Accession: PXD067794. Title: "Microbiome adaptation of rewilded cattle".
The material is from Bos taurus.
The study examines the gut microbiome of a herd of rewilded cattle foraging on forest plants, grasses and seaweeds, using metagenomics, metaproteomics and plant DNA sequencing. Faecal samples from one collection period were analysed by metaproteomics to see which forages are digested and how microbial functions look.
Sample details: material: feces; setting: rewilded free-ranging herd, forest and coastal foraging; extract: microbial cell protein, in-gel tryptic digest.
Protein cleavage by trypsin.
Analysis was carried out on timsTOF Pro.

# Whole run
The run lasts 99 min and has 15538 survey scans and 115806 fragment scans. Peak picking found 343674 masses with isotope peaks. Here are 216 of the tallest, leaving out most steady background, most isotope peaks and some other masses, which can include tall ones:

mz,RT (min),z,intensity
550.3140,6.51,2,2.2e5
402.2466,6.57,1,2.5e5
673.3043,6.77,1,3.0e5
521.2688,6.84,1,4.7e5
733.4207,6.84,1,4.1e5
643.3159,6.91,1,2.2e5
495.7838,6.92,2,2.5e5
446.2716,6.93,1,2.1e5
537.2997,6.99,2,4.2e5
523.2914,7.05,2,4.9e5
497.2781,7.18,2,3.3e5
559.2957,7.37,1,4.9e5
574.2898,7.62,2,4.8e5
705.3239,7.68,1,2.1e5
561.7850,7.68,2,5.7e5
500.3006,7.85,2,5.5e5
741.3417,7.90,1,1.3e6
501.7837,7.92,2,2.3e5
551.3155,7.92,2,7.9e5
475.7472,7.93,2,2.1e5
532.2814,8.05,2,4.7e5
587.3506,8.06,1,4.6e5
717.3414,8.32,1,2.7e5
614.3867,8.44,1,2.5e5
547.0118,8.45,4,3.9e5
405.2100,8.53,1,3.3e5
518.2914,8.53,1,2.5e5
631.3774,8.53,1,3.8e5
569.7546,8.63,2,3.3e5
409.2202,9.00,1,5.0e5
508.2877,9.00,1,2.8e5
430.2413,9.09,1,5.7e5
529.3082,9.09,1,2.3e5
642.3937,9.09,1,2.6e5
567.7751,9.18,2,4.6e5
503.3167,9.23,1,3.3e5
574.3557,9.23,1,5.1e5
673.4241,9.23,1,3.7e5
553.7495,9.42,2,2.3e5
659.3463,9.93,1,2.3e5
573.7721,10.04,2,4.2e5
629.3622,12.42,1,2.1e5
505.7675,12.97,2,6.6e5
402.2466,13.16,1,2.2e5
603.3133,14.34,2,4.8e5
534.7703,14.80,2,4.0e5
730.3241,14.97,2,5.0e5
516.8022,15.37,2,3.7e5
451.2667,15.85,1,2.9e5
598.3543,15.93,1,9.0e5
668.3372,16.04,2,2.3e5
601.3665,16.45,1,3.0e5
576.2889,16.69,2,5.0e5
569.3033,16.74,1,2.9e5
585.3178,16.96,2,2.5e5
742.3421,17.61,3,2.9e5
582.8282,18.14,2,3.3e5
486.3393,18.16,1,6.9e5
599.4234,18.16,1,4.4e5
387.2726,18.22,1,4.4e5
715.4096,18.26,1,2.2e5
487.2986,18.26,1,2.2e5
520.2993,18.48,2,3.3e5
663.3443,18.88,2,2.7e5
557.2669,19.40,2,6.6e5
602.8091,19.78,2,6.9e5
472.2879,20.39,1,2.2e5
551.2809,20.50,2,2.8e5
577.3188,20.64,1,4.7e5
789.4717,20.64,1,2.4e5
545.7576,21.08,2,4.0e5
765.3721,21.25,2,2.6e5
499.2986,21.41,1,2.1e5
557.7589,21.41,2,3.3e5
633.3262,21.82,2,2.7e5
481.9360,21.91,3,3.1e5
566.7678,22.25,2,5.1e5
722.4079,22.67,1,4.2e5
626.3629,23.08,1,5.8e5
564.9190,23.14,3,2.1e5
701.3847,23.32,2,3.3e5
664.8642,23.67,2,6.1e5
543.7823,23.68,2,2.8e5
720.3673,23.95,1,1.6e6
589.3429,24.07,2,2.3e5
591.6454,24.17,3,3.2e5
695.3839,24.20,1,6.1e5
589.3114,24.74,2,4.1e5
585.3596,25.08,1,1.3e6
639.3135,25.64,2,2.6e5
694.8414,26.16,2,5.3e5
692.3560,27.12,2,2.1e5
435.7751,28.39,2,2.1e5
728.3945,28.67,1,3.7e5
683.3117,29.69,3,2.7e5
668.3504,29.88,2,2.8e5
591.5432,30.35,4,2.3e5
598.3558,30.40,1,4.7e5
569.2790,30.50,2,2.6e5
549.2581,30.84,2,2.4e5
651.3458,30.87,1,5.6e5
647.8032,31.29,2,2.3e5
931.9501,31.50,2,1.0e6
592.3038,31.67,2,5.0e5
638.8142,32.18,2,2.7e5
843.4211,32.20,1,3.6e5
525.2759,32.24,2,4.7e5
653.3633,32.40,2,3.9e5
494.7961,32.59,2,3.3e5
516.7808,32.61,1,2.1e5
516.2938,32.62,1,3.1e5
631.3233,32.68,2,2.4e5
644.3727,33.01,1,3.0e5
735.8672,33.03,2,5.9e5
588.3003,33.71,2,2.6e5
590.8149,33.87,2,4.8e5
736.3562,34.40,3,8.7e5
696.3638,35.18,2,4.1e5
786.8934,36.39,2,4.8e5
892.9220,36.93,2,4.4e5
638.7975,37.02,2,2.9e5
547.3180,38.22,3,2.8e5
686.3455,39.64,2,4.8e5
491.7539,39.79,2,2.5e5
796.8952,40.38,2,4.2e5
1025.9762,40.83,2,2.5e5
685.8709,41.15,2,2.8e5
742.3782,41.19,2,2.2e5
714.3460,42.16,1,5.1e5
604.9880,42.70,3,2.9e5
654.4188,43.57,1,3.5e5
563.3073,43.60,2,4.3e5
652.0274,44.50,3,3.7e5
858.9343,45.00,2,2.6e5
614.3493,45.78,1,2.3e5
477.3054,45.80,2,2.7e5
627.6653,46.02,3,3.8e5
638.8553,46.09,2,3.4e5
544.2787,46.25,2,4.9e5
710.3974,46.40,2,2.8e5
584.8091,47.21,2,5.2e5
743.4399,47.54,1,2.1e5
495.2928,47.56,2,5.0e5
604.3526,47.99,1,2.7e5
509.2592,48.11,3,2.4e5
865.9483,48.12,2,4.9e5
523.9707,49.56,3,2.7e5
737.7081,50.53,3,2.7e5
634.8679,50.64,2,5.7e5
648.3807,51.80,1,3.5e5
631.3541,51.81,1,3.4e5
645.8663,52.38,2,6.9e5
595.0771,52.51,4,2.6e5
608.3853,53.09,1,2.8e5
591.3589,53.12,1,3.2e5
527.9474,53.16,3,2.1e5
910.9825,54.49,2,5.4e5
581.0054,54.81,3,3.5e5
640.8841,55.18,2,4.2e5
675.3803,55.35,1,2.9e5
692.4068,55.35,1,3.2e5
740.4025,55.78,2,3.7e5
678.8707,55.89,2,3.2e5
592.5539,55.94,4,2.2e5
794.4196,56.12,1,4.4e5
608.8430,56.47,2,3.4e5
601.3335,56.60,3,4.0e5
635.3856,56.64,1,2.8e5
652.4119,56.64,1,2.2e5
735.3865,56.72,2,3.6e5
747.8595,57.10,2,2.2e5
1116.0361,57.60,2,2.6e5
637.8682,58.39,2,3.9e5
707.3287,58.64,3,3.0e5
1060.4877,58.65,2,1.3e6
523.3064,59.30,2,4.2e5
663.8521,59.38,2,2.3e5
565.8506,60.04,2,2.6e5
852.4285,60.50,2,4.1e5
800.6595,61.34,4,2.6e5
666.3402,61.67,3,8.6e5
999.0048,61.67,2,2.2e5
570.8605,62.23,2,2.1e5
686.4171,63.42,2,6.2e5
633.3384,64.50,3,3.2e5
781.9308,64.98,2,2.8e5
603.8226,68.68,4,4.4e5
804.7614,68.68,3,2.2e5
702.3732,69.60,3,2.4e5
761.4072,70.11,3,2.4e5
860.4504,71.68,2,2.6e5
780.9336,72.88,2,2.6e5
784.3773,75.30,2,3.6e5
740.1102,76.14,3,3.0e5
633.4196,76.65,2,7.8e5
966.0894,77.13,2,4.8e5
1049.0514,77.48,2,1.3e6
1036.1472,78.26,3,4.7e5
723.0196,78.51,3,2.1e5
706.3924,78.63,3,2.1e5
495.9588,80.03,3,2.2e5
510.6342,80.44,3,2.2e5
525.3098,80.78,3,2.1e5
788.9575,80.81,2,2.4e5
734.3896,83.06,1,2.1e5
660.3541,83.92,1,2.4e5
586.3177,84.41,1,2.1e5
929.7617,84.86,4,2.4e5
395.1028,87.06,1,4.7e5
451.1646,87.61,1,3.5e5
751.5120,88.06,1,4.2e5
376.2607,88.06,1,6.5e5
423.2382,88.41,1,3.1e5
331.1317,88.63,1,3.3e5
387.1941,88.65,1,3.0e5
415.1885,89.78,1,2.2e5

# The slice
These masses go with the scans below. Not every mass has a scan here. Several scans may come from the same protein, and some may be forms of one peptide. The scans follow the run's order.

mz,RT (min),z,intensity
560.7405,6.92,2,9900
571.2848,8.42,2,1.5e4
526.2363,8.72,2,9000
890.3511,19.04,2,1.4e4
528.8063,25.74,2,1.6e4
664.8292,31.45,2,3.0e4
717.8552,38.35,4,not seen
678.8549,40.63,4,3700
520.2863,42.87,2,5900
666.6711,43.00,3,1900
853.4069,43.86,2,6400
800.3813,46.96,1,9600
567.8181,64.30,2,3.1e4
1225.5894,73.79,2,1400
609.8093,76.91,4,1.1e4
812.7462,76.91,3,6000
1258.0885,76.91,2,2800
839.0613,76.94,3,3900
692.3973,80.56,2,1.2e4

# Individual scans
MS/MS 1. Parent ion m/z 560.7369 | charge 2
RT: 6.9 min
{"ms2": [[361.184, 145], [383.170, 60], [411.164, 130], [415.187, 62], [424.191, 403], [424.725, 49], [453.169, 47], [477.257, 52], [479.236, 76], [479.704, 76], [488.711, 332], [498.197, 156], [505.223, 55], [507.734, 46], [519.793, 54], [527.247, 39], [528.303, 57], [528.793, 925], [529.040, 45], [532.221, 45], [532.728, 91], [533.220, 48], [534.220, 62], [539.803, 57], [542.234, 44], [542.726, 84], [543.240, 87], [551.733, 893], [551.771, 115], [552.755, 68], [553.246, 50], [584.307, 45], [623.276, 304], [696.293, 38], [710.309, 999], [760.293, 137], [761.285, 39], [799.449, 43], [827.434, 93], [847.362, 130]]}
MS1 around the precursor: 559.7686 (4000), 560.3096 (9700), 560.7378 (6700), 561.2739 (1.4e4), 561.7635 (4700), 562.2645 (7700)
Peak annotations: 361.184 (y3); 383.170 (a4); 411.164 (b4); 415.187 (y7-H2O 2+); 424.191 (y7 2+); 479.704 (y8-H2O 2+); 488.711 (y8 2+); 498.197 (b5); 532.221 (y9 2+); 551.733 (p-H2O 2+); 623.276 (y5); 710.309 (y6); 760.293 (b7); 847.362 (y7)
Proposed sequence: GSEHSFDGER
How sure: very high
Not ruled out: nothing close
Protein: Carbonic anhydrase 4 (CA4, Q95323)

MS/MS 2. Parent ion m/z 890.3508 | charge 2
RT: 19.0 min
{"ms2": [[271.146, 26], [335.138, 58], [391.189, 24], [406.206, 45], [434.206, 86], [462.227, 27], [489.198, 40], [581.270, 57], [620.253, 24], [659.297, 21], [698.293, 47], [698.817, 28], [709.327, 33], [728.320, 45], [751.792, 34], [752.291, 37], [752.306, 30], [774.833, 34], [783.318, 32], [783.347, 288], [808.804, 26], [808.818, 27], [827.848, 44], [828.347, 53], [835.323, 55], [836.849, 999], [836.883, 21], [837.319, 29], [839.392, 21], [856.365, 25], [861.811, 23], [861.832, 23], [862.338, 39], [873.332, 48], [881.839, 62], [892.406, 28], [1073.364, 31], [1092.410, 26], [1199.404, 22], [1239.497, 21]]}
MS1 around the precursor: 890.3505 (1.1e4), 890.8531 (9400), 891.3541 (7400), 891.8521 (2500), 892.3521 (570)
Peak annotations: no assignments
Proposed sequence: unidentified

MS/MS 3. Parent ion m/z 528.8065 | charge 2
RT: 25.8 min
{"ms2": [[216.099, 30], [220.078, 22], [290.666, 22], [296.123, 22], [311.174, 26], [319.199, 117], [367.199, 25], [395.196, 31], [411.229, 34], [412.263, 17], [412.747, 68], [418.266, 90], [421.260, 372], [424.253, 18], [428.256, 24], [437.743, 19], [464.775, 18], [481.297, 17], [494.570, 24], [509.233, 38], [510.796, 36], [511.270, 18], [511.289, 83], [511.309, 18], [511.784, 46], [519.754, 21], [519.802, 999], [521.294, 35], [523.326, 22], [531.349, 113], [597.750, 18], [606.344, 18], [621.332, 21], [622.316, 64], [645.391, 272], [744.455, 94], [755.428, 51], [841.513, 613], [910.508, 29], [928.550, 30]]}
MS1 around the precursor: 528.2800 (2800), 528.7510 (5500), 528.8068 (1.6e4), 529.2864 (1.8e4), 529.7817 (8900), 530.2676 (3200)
Peak annotations: 216.099 (b2); 296.123 (b3-NH3); 311.174 (int. PVN); 319.199 (y3); 395.196 (b4-NH3); 412.747 (y8-NH3 2+); 418.266 (y4); 421.260 (y8 2+); 424.253 (int. PVNI); 464.775 (y9 2+); 509.233 (b5-NH3); 519.802 (p-H2O 2+); 523.326 (int. PVNIV); 531.349 (y5); 621.332 (b6-H2O); 622.316 (b6-NH3); 645.391 (y6); 744.455 (y7); 841.513 (y8); 910.508 (b9); 928.550 (y9)
Proposed sequence: QSPVNIVTAK
How sure: very high
Not ruled out: nothing close
Protein: Carbonic anhydrase 4 (CA4, Q95323)

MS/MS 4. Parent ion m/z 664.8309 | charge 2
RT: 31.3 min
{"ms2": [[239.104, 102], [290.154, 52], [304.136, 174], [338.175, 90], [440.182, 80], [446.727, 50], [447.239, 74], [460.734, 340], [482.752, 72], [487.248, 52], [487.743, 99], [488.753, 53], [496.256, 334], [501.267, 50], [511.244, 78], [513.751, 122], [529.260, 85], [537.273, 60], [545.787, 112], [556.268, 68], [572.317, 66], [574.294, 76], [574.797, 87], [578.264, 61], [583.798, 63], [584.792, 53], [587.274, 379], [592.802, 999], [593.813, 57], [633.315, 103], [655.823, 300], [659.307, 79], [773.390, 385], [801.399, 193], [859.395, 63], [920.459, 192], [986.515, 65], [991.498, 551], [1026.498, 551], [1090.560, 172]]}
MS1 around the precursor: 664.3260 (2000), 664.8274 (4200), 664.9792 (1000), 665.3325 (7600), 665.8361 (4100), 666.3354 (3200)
Peak annotations: 239.104 (y2); 338.175 (y3); 460.734 (b8 2+); 487.248 (b9-H2O 2+); 487.743 (b9-NH3 2+); 496.256 (b9 2+); 537.273 (b10-NH3 2+); 545.787 (b10 2+); 556.268 (y5); 572.317 (b5); 574.294 (b11 2+); 574.797 (b11 2+ iso1); 655.823 (p-H2O 2+); 773.390 (b7); 920.459 (b8); 991.498 (b9); 1090.560 (b10)
Proposed sequence: SRVTQSNFAVGY
How sure: very high
Not ruled out: nothing close
Protein: Non-selective voltage-gated ion channel VDAC1 (VDAC1, P45879)

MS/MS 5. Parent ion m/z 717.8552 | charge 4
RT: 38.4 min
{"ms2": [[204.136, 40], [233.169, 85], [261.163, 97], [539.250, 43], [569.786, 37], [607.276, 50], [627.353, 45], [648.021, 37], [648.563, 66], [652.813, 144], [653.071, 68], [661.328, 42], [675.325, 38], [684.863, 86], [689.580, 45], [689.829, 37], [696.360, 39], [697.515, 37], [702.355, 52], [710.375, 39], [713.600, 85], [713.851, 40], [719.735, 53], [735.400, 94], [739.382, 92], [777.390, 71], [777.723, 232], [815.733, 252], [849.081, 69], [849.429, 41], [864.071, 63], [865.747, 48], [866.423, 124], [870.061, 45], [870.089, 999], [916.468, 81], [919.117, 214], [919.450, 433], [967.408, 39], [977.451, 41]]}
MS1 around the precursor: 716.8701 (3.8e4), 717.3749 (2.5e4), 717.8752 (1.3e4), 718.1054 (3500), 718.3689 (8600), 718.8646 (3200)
Peak annotations: 233.169 (a2); 261.163 (b2); 539.250 (b4); 627.353 (y11 2+); 652.813 (y22 4+); 684.863 (y12 2+); 689.580 (y23 4+); 689.829 (y23 4+ iso1); 696.360 (y18 3+); 713.600 (p-NH3 4+); 713.851 (p-NH3 4+ iso1); 735.400 (y13 2+); 777.390 (y20 3+); 815.733 (y21 3+); 866.423 (y15 2+); 870.089 (y22 3+); 919.117 (y23 3+); 919.450 (y23 3+ iso1)
Proposed sequence: LFYDDQQKVN[Deamidated]M[Oxidation]TDNVRPVQSLGQR
How sure: moderate
Not ruled out: LFYDDQQ[Deamidated]KVNM[Oxidation]TDNVRPVQSLGQR [very low]; LFYDDQ[Deamidated]QKVNM[Oxidation]TDNVRPVQSLGQR [very low]
Protein: Carbonic anhydrase 4 (CA4, Q95323), if the peptide is right

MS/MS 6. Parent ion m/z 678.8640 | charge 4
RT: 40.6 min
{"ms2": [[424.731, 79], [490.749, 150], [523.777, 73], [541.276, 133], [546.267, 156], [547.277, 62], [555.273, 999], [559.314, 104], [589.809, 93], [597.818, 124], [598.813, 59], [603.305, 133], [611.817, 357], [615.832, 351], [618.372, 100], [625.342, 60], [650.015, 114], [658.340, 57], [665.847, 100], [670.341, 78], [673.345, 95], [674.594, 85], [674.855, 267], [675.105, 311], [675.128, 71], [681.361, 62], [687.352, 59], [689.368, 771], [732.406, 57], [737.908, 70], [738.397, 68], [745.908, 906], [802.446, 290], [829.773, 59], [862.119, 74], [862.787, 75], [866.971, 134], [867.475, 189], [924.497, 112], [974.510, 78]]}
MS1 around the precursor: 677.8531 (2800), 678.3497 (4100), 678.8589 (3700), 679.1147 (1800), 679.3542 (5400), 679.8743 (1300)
Peak annotations: 424.731 (b8-H2O 2+); 490.749 (b9 2+); 546.267 (b10-H2O 2+); 555.273 (b10 2+); 603.305 (b11-NH3 2+); 611.817 (b11 2+); 615.832 (y11 2+); 618.372 (b6); 650.015 (y17 3+); 674.594 (p-NH3 4+); 689.368 (y12 2+); 732.406 (y6); 745.908 (y13 2+); 802.446 (y14 2+); 829.773 (y22 3+); 862.119 (y23 3+); 866.971 (y15 2+); 867.475 (y15 2+ iso1); 974.510 (y17 2+)
Proposed sequence: KPVHGVM[Oxidation]TNEIIFNGEVVRPGFQK
How sure: high
Not ruled out: nothing close
Protein: Mucin-5AC (MUC5AC, F2FB41)

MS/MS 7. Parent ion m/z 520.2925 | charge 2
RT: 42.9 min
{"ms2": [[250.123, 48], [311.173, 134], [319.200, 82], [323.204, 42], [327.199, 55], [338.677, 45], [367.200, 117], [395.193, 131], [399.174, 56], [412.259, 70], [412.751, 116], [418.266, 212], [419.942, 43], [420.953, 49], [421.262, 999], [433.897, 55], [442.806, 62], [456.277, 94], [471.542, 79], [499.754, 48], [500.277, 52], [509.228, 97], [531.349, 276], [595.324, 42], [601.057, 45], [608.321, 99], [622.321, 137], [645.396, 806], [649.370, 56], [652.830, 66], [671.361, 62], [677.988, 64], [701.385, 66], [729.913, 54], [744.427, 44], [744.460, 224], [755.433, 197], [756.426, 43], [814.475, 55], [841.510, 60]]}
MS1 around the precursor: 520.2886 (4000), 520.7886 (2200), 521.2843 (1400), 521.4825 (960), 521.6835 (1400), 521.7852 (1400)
Compared with scan 3, this peptide measures about 17.03 Da lighter. Shared peaks include that scan's y3, y4, y5, y6, y7, y8 and y8 2+.
Peak annotations: 311.173 (int. PVN); 319.200 (y3); 323.204 (y6 2+); 367.200 (a4); 395.193 (b4); 412.259 (y8-H2O 2+); 412.751 (y8-NH3 2+); 418.266 (y4); 421.262 (y8 2+); 509.228 (b5); 531.349 (y5); 622.321 (b6); 645.396 (y6); 744.460 (y7); 841.510 (y8)
Proposed sequence: [Gln->pyro-Glu]-QSPVNIVTAK
How sure: very high
Not ruled out: nothing close
Protein: Carbonic anhydrase 4 (CA4, Q95323)

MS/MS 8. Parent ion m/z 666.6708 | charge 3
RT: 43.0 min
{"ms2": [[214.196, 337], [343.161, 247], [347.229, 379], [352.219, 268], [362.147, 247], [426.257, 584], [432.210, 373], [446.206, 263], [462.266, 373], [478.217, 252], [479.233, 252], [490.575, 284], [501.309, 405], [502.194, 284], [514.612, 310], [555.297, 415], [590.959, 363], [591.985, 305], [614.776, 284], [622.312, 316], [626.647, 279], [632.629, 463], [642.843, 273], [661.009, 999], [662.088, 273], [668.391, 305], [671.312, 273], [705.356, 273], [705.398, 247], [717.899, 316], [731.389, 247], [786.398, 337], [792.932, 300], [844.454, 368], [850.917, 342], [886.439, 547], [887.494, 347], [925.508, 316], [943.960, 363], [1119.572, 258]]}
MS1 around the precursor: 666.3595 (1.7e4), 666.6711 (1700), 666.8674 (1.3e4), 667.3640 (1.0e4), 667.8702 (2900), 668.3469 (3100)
Peak annotations: 347.229 (y3); 352.219 (y6 2+); 590.959 (y15 3+)
Proposed sequence: LNAEHDGTFYFKIDTVK
How sure: low
Not ruled out: nothing close
Protein: Kininogen-2 (KNG2, P01045), if the peptide is right

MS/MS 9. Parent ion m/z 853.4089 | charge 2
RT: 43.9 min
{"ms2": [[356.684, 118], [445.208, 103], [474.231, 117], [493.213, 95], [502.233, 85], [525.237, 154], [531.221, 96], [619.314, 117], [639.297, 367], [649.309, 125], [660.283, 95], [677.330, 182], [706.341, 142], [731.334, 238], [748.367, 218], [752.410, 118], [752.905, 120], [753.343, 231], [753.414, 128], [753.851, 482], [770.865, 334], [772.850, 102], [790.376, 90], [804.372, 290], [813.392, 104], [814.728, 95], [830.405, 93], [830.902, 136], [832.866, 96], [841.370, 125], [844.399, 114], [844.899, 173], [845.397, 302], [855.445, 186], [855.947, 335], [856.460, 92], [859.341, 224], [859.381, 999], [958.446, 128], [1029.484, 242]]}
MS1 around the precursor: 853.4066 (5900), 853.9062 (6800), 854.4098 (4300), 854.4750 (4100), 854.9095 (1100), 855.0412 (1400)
Peak annotations: 639.297 (y5); 677.330 (b6); 706.341 (b13 2+); 731.334 (b7-NH3); 748.367 (b7); 753.343 (y13 2+); 770.865 (b14 2+); 830.405 (b8-NH3); 841.370 (y7-H2O); 844.399 (p-H2O 2+); 844.899 (p-NH3 2+); 845.397 (p-NH3 2+ iso1); 859.381 (y7); 958.446 (y8); 1029.484 (y9)
Proposed sequence: VTQSNFAVGYKTDEF
How sure: very high
Not ruled out: nothing close
Protein: Non-selective voltage-gated ion channel VDAC1 (VDAC1, P45879)

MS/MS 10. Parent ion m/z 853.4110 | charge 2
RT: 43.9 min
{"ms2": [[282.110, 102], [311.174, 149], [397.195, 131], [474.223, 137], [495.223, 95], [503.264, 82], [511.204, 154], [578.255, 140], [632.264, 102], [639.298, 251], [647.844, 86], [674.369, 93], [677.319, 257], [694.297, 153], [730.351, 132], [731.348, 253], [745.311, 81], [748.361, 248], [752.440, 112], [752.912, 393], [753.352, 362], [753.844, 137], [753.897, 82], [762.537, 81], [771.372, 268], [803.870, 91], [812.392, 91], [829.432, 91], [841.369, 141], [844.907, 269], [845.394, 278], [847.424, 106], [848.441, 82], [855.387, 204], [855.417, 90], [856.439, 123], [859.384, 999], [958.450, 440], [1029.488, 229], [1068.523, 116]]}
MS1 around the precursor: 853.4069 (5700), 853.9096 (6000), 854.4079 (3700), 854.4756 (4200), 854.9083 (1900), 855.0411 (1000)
Same precursor as scan 9 and at about the same time. Recurring here: that scan's b6, b7, y5, y7, y8, y9 and y13 2+.
Peak annotations: 311.174 (b3-H2O); 511.204 (y4); 639.298 (y5); 677.319 (b6); 730.351 (b7-H2O); 748.361 (b7); 753.352 (y13 2+); 803.870 (y14 2+); 841.369 (y7-H2O); 847.424 (b8); 859.384 (y7); 958.450 (y8); 1029.488 (y9)
Proposed sequence: VTQSNFAVGYKTDEF
How sure: very high
Not ruled out: nothing close
Protein: Non-selective voltage-gated ion channel VDAC1 (VDAC1, P45879)

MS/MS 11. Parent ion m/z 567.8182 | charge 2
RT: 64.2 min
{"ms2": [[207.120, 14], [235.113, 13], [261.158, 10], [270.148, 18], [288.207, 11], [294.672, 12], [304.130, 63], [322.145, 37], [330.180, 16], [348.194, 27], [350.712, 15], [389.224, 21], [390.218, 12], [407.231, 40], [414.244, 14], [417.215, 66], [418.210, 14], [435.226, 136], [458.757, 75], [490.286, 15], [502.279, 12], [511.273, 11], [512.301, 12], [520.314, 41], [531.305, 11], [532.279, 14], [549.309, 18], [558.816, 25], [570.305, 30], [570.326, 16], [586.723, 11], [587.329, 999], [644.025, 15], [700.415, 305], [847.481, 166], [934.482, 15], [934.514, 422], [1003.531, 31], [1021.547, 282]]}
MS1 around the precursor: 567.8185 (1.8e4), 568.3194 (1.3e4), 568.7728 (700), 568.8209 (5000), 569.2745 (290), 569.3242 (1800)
Peak annotations: 261.158 (int. FL); 350.712 (y5 2+); 458.757 (y7-H2O 2+); 558.816 (p-H2O 2+); 570.305 (y4-NH3); 587.329 (y4); 700.415 (y5); 847.481 (y6); 934.514 (y7)
Proposed sequence: VTSFLRQQR
How sure: low
Not ruled out: nothing close
Protein: NADH dehydrogenase [ubiquinone] flavoprotein 3, mitochondrial (A0ABI0P6Y4), if the peptide is right

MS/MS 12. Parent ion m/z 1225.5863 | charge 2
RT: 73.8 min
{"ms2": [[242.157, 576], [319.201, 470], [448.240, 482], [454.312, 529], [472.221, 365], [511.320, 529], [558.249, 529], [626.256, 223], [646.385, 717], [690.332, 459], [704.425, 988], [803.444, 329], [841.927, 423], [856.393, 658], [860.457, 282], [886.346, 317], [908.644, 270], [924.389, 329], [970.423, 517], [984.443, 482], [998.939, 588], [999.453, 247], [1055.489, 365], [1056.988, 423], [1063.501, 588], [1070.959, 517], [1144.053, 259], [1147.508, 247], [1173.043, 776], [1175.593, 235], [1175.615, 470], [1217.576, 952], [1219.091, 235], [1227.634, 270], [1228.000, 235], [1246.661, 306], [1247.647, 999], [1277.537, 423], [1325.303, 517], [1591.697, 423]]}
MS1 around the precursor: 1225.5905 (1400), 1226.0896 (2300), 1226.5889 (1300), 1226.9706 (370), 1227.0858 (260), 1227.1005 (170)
Peak annotations: 319.201 (y3); 448.240 (y4); 511.320 (b6); 803.444 (b8); 856.393 (y7); 860.457 (b9); 970.423 (y16 2+); 984.443 (y8); 998.939 (y17 2+); 1055.489 (y18 2+); 1147.508 (y9); 1175.615 (b11); 1246.661 (b12)
Proposed sequence: GALVLGYEGW[Oxidation]LAGYQM[Oxidation]NFETAK
How sure: moderate
Not ruled out: nothing close
Protein: Non-selective voltage-gated ion channel VDAC1 (VDAC1, P45879), if the peptide is right

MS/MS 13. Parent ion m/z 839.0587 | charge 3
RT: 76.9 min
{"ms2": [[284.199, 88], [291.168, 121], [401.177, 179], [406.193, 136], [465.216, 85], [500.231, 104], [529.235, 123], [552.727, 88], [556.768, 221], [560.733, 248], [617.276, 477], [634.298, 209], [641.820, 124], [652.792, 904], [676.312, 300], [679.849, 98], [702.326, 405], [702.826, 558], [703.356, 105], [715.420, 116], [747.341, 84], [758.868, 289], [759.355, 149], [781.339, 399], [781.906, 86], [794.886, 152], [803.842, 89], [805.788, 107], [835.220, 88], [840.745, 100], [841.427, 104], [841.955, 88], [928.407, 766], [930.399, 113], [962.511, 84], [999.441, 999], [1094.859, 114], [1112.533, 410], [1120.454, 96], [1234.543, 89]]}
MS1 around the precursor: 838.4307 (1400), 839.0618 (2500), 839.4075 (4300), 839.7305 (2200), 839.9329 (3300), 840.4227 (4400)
Peak annotations: 284.199 (int. IAV); 291.168 (y3); 401.177 (b4); 406.193 (y4); 465.216 (int. AFM[Oxidation]V); 500.231 (y9 2+); 529.235 (b5); 556.768 (y10 2+); 617.276 (y6-NH3); 634.298 (y6); 641.820 (y12 2+); 676.312 (b6); 747.341 (b7); 781.339 (y7); 928.407 (y8); 999.441 (y9); 1112.533 (y10); 1120.454 (b10)
Proposed sequence: ASQNQFAEDEIAVLAFM[Oxidation]VEDGSK
How sure: very high
Not ruled out: nothing close
Protein: Carbonic anhydrase 4 (CA4, Q95323)

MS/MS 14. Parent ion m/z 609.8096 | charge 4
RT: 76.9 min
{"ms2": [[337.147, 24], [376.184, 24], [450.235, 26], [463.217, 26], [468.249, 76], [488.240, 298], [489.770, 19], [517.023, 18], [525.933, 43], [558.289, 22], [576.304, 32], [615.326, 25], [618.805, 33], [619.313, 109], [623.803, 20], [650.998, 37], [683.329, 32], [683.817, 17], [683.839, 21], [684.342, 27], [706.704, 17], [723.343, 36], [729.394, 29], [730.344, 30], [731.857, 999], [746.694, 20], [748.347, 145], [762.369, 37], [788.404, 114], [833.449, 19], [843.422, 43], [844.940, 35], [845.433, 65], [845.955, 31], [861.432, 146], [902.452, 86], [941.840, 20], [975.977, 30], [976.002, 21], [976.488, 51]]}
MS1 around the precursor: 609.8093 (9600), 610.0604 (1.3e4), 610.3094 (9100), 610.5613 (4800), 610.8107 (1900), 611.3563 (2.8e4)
Peak annotations: 376.184 (int. LFD); 463.217 (int. SLFD); 468.249 (b5-H2O); 488.240 (y11 3+); 489.770 (y7 2+); 525.933 (y12 3+); 618.805 (y9 2+); 650.998 (y15 3+); 683.329 (y10 2+); 723.343 (y11-NH3 2+); 730.344 (b7-H2O); 731.857 (y11 2+); 748.347 (b7); 788.404 (y12 2+); 843.422 (b8-H2O); 844.940 (y13 2+); 861.432 (b8); 902.452 (y14 2+); 975.977 (y15 2+); 976.488 (b17 2+)
Proposed sequence: EGVSLFDLLPEEESLRHYFR
How sure: high
Not ruled out: nothing close
Protein: Carbonic anhydrase 4 (CA4, Q95323)

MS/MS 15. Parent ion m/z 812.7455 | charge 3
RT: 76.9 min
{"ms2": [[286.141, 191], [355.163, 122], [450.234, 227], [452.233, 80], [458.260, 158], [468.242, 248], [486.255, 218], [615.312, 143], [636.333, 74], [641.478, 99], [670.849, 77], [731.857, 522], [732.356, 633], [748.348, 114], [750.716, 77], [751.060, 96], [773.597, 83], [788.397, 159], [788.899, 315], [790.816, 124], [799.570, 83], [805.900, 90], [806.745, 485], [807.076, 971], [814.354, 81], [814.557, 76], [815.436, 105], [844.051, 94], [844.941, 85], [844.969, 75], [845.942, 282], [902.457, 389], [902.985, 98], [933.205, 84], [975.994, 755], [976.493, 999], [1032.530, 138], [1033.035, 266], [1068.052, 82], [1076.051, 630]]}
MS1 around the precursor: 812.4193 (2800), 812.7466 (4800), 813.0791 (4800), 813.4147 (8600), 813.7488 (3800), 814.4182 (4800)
Same neutral mass as scan 14, at another charge and at about the same time. The peaks in common include that scan's b7, b17 2+, y11 2+, y12 2+, y13 2+, y14 2+ and y15 2+.
Peak annotations: 286.141 (b3); 355.163 (b4-H2O); 458.260 (a5); 468.242 (b5-H2O); 486.255 (b5); 615.312 (b6-H2O); 731.857 (y11 2+); 732.356 (y11 2+ iso1); 748.348 (b7); 788.397 (y12 2+); 806.745 (p-H2O 3+); 807.076 (p-NH3 3+); 844.941 (y13 2+); 902.457 (y14 2+); 975.994 (y15 2+); 976.493 (b17 2+); 1032.530 (y16 2+); 1033.035 (y16 2+ iso1); 1076.051 (y17 2+)
Proposed sequence: EGVSLFDLLPEEESLRHYFR
How sure: high
Not ruled out: nothing close
Protein: Carbonic anhydrase 4 (CA4, Q95323)

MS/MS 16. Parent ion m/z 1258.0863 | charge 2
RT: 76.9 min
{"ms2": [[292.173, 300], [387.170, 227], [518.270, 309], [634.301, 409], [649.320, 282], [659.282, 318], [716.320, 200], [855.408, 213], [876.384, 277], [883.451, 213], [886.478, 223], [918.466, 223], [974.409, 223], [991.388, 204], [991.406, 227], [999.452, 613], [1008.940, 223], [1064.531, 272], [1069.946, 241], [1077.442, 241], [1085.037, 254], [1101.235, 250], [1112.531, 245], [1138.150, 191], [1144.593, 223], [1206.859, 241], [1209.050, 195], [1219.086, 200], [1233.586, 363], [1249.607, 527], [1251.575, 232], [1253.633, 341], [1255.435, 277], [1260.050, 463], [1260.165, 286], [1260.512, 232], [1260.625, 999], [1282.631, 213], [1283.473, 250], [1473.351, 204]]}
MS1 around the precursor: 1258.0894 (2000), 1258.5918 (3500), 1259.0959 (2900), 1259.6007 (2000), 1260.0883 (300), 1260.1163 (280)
The same neutral mass as scan 13, at another charge and at about the same time. The peaks in common include that scan's y6, y9 and y10.
Peak annotations: 634.301 (y6); 659.282 (b6-NH3); 876.384 (b8); 991.406 (b9); 999.452 (y9); 1112.531 (y10); 1282.631 (y12)
Proposed sequence: ASQNQFAEDEIAVLAFM[Oxidation]VEDGSK
How sure: high
Not ruled out: nothing close
Protein: Carbonic anhydrase 4 (CA4, Q95323)

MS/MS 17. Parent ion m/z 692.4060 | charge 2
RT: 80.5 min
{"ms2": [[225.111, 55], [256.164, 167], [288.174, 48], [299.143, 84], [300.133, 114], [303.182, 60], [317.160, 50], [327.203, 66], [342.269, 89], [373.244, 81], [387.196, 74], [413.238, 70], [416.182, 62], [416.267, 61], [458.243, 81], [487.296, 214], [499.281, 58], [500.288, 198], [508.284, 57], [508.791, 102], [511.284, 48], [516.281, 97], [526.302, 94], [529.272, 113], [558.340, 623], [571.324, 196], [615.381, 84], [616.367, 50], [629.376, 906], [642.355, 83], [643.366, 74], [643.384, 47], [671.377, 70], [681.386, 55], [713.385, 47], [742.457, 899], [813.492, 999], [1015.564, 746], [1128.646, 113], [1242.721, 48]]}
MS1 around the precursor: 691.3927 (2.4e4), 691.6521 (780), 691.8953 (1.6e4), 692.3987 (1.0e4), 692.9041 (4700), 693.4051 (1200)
Peak annotations: 256.164 (b3); 303.182 (y2); 327.203 (int. ALAA); 416.267 (y3); 487.296 (y4); 500.288 (int. ALLW[Oxidation]); 508.284 (y9 2+); 558.340 (y5); 571.324 (b5); 629.376 (y6); 642.355 (b6); 742.457 (y7); 813.492 (y8); 1015.564 (y9); 1128.646 (y10)
Proposed sequence: AALLW[Oxidation]ALAAALQR
How sure: high
Not ruled out: nothing close
Protein: Aldehyde dehydrogenase family 16 member A1 (ALDH16A1, A6QR56)

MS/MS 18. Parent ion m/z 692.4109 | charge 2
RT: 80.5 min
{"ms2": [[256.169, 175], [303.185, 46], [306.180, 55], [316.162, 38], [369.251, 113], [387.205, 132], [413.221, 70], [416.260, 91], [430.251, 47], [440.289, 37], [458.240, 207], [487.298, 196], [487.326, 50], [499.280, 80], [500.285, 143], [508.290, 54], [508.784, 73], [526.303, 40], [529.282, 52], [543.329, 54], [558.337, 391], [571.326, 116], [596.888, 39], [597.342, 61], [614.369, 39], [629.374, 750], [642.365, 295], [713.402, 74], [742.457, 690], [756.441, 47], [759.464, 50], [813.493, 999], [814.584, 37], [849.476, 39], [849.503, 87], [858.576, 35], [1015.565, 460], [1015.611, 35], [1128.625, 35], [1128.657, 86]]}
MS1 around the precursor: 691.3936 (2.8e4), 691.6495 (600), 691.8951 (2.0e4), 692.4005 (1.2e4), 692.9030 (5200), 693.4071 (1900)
Same precursor as scan 17 and at about the same time. Shared peaks include scan 17's y4, y5, y6, y7, y8, y9, y9 2+ and y10.
Peak annotations: 256.169 (b3); 369.251 (b4); 387.205 (int. LW[Oxidation]A); 416.260 (y3); 458.240 (int. W[Oxidation]ALA); 487.298 (y4); 500.285 (int. ALLW[Oxidation]); 508.290 (y9 2+); 543.329 (a5); 558.337 (y5); 571.326 (b5); 614.369 (a6); 629.374 (y6); 642.365 (b6); 742.457 (y7); 813.493 (y8); 1015.565 (y9); 1128.657 (y10)
Proposed sequence: AALLW[Oxidation]ALAAALQR
How sure: high
Not ruled out: nothing close
Protein: Aldehyde dehydrogenase family 16 member A1 (ALDH16A1, A6QR56)

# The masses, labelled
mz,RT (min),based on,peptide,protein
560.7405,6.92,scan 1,GSEHSFDGER,CA4
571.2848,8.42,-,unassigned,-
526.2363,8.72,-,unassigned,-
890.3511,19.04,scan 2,unassigned,-
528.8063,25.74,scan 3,QSPVNIVTAK,CA4
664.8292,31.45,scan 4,SRVTQSNFAVGY,VDAC1
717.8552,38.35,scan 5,LFYDDQQKVN[Deamidated]M[Oxidation]TDNVRPVQSLGQR (uncertain),"CA4, if the peptide is right"
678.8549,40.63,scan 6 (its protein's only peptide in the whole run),KPVHGVM[Oxidation]TNEIIFNGEVVRPGFQK,MUC5AC (rests on one peptide)
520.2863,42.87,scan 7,[Gln->pyro-Glu]-QSPVNIVTAK,CA4
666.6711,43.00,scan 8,LNAEHDGTFYFKIDTVK (uncertain),"KNG2, if the peptide is right"
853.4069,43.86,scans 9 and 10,VTQSNFAVGYKTDEF,VDAC1
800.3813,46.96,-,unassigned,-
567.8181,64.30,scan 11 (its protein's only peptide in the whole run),VTSFLRQQR (uncertain),"NADH dehydrogenase [ubiquinone] flavoprotein 3, mitochondrial (A0ABI0P6Y4), if the peptide is right (rests on one peptide)"
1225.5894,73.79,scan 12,GALVLGYEGW[Oxidation]LAGYQM[Oxidation]NFETAK (uncertain),"VDAC1, if the peptide is right"
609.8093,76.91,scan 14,EGVSLFDLLPEEESLRHYFR,CA4
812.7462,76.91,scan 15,EGVSLFDLLPEEESLRHYFR,CA4
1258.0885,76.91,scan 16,ASQNQFAEDEIAVLAFM[Oxidation]VEDGSK,CA4
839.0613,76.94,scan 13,ASQNQFAEDEIAVLAFM[Oxidation]VEDGSK,CA4
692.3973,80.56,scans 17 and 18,AALLW[Oxidation]ALAAALQR,ALDH16A1

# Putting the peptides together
- Scans 1, 3, 7, 13, 14, 15 and 16: 4 peptides of Carbonic anhydrase 4 (CA4, Q95323). These scans cover residues 51-60, 125-134, 153-175 and 200-219 of its 312 residues. Scan 5 may belong here too.
- Scans 4, 9 and 10: 2 peptides of Non-selective voltage-gated ion channel VDAC1 (VDAC1, P45879). These scans cover residues 162-178 of its 283 residues. Scan 12 may belong here too.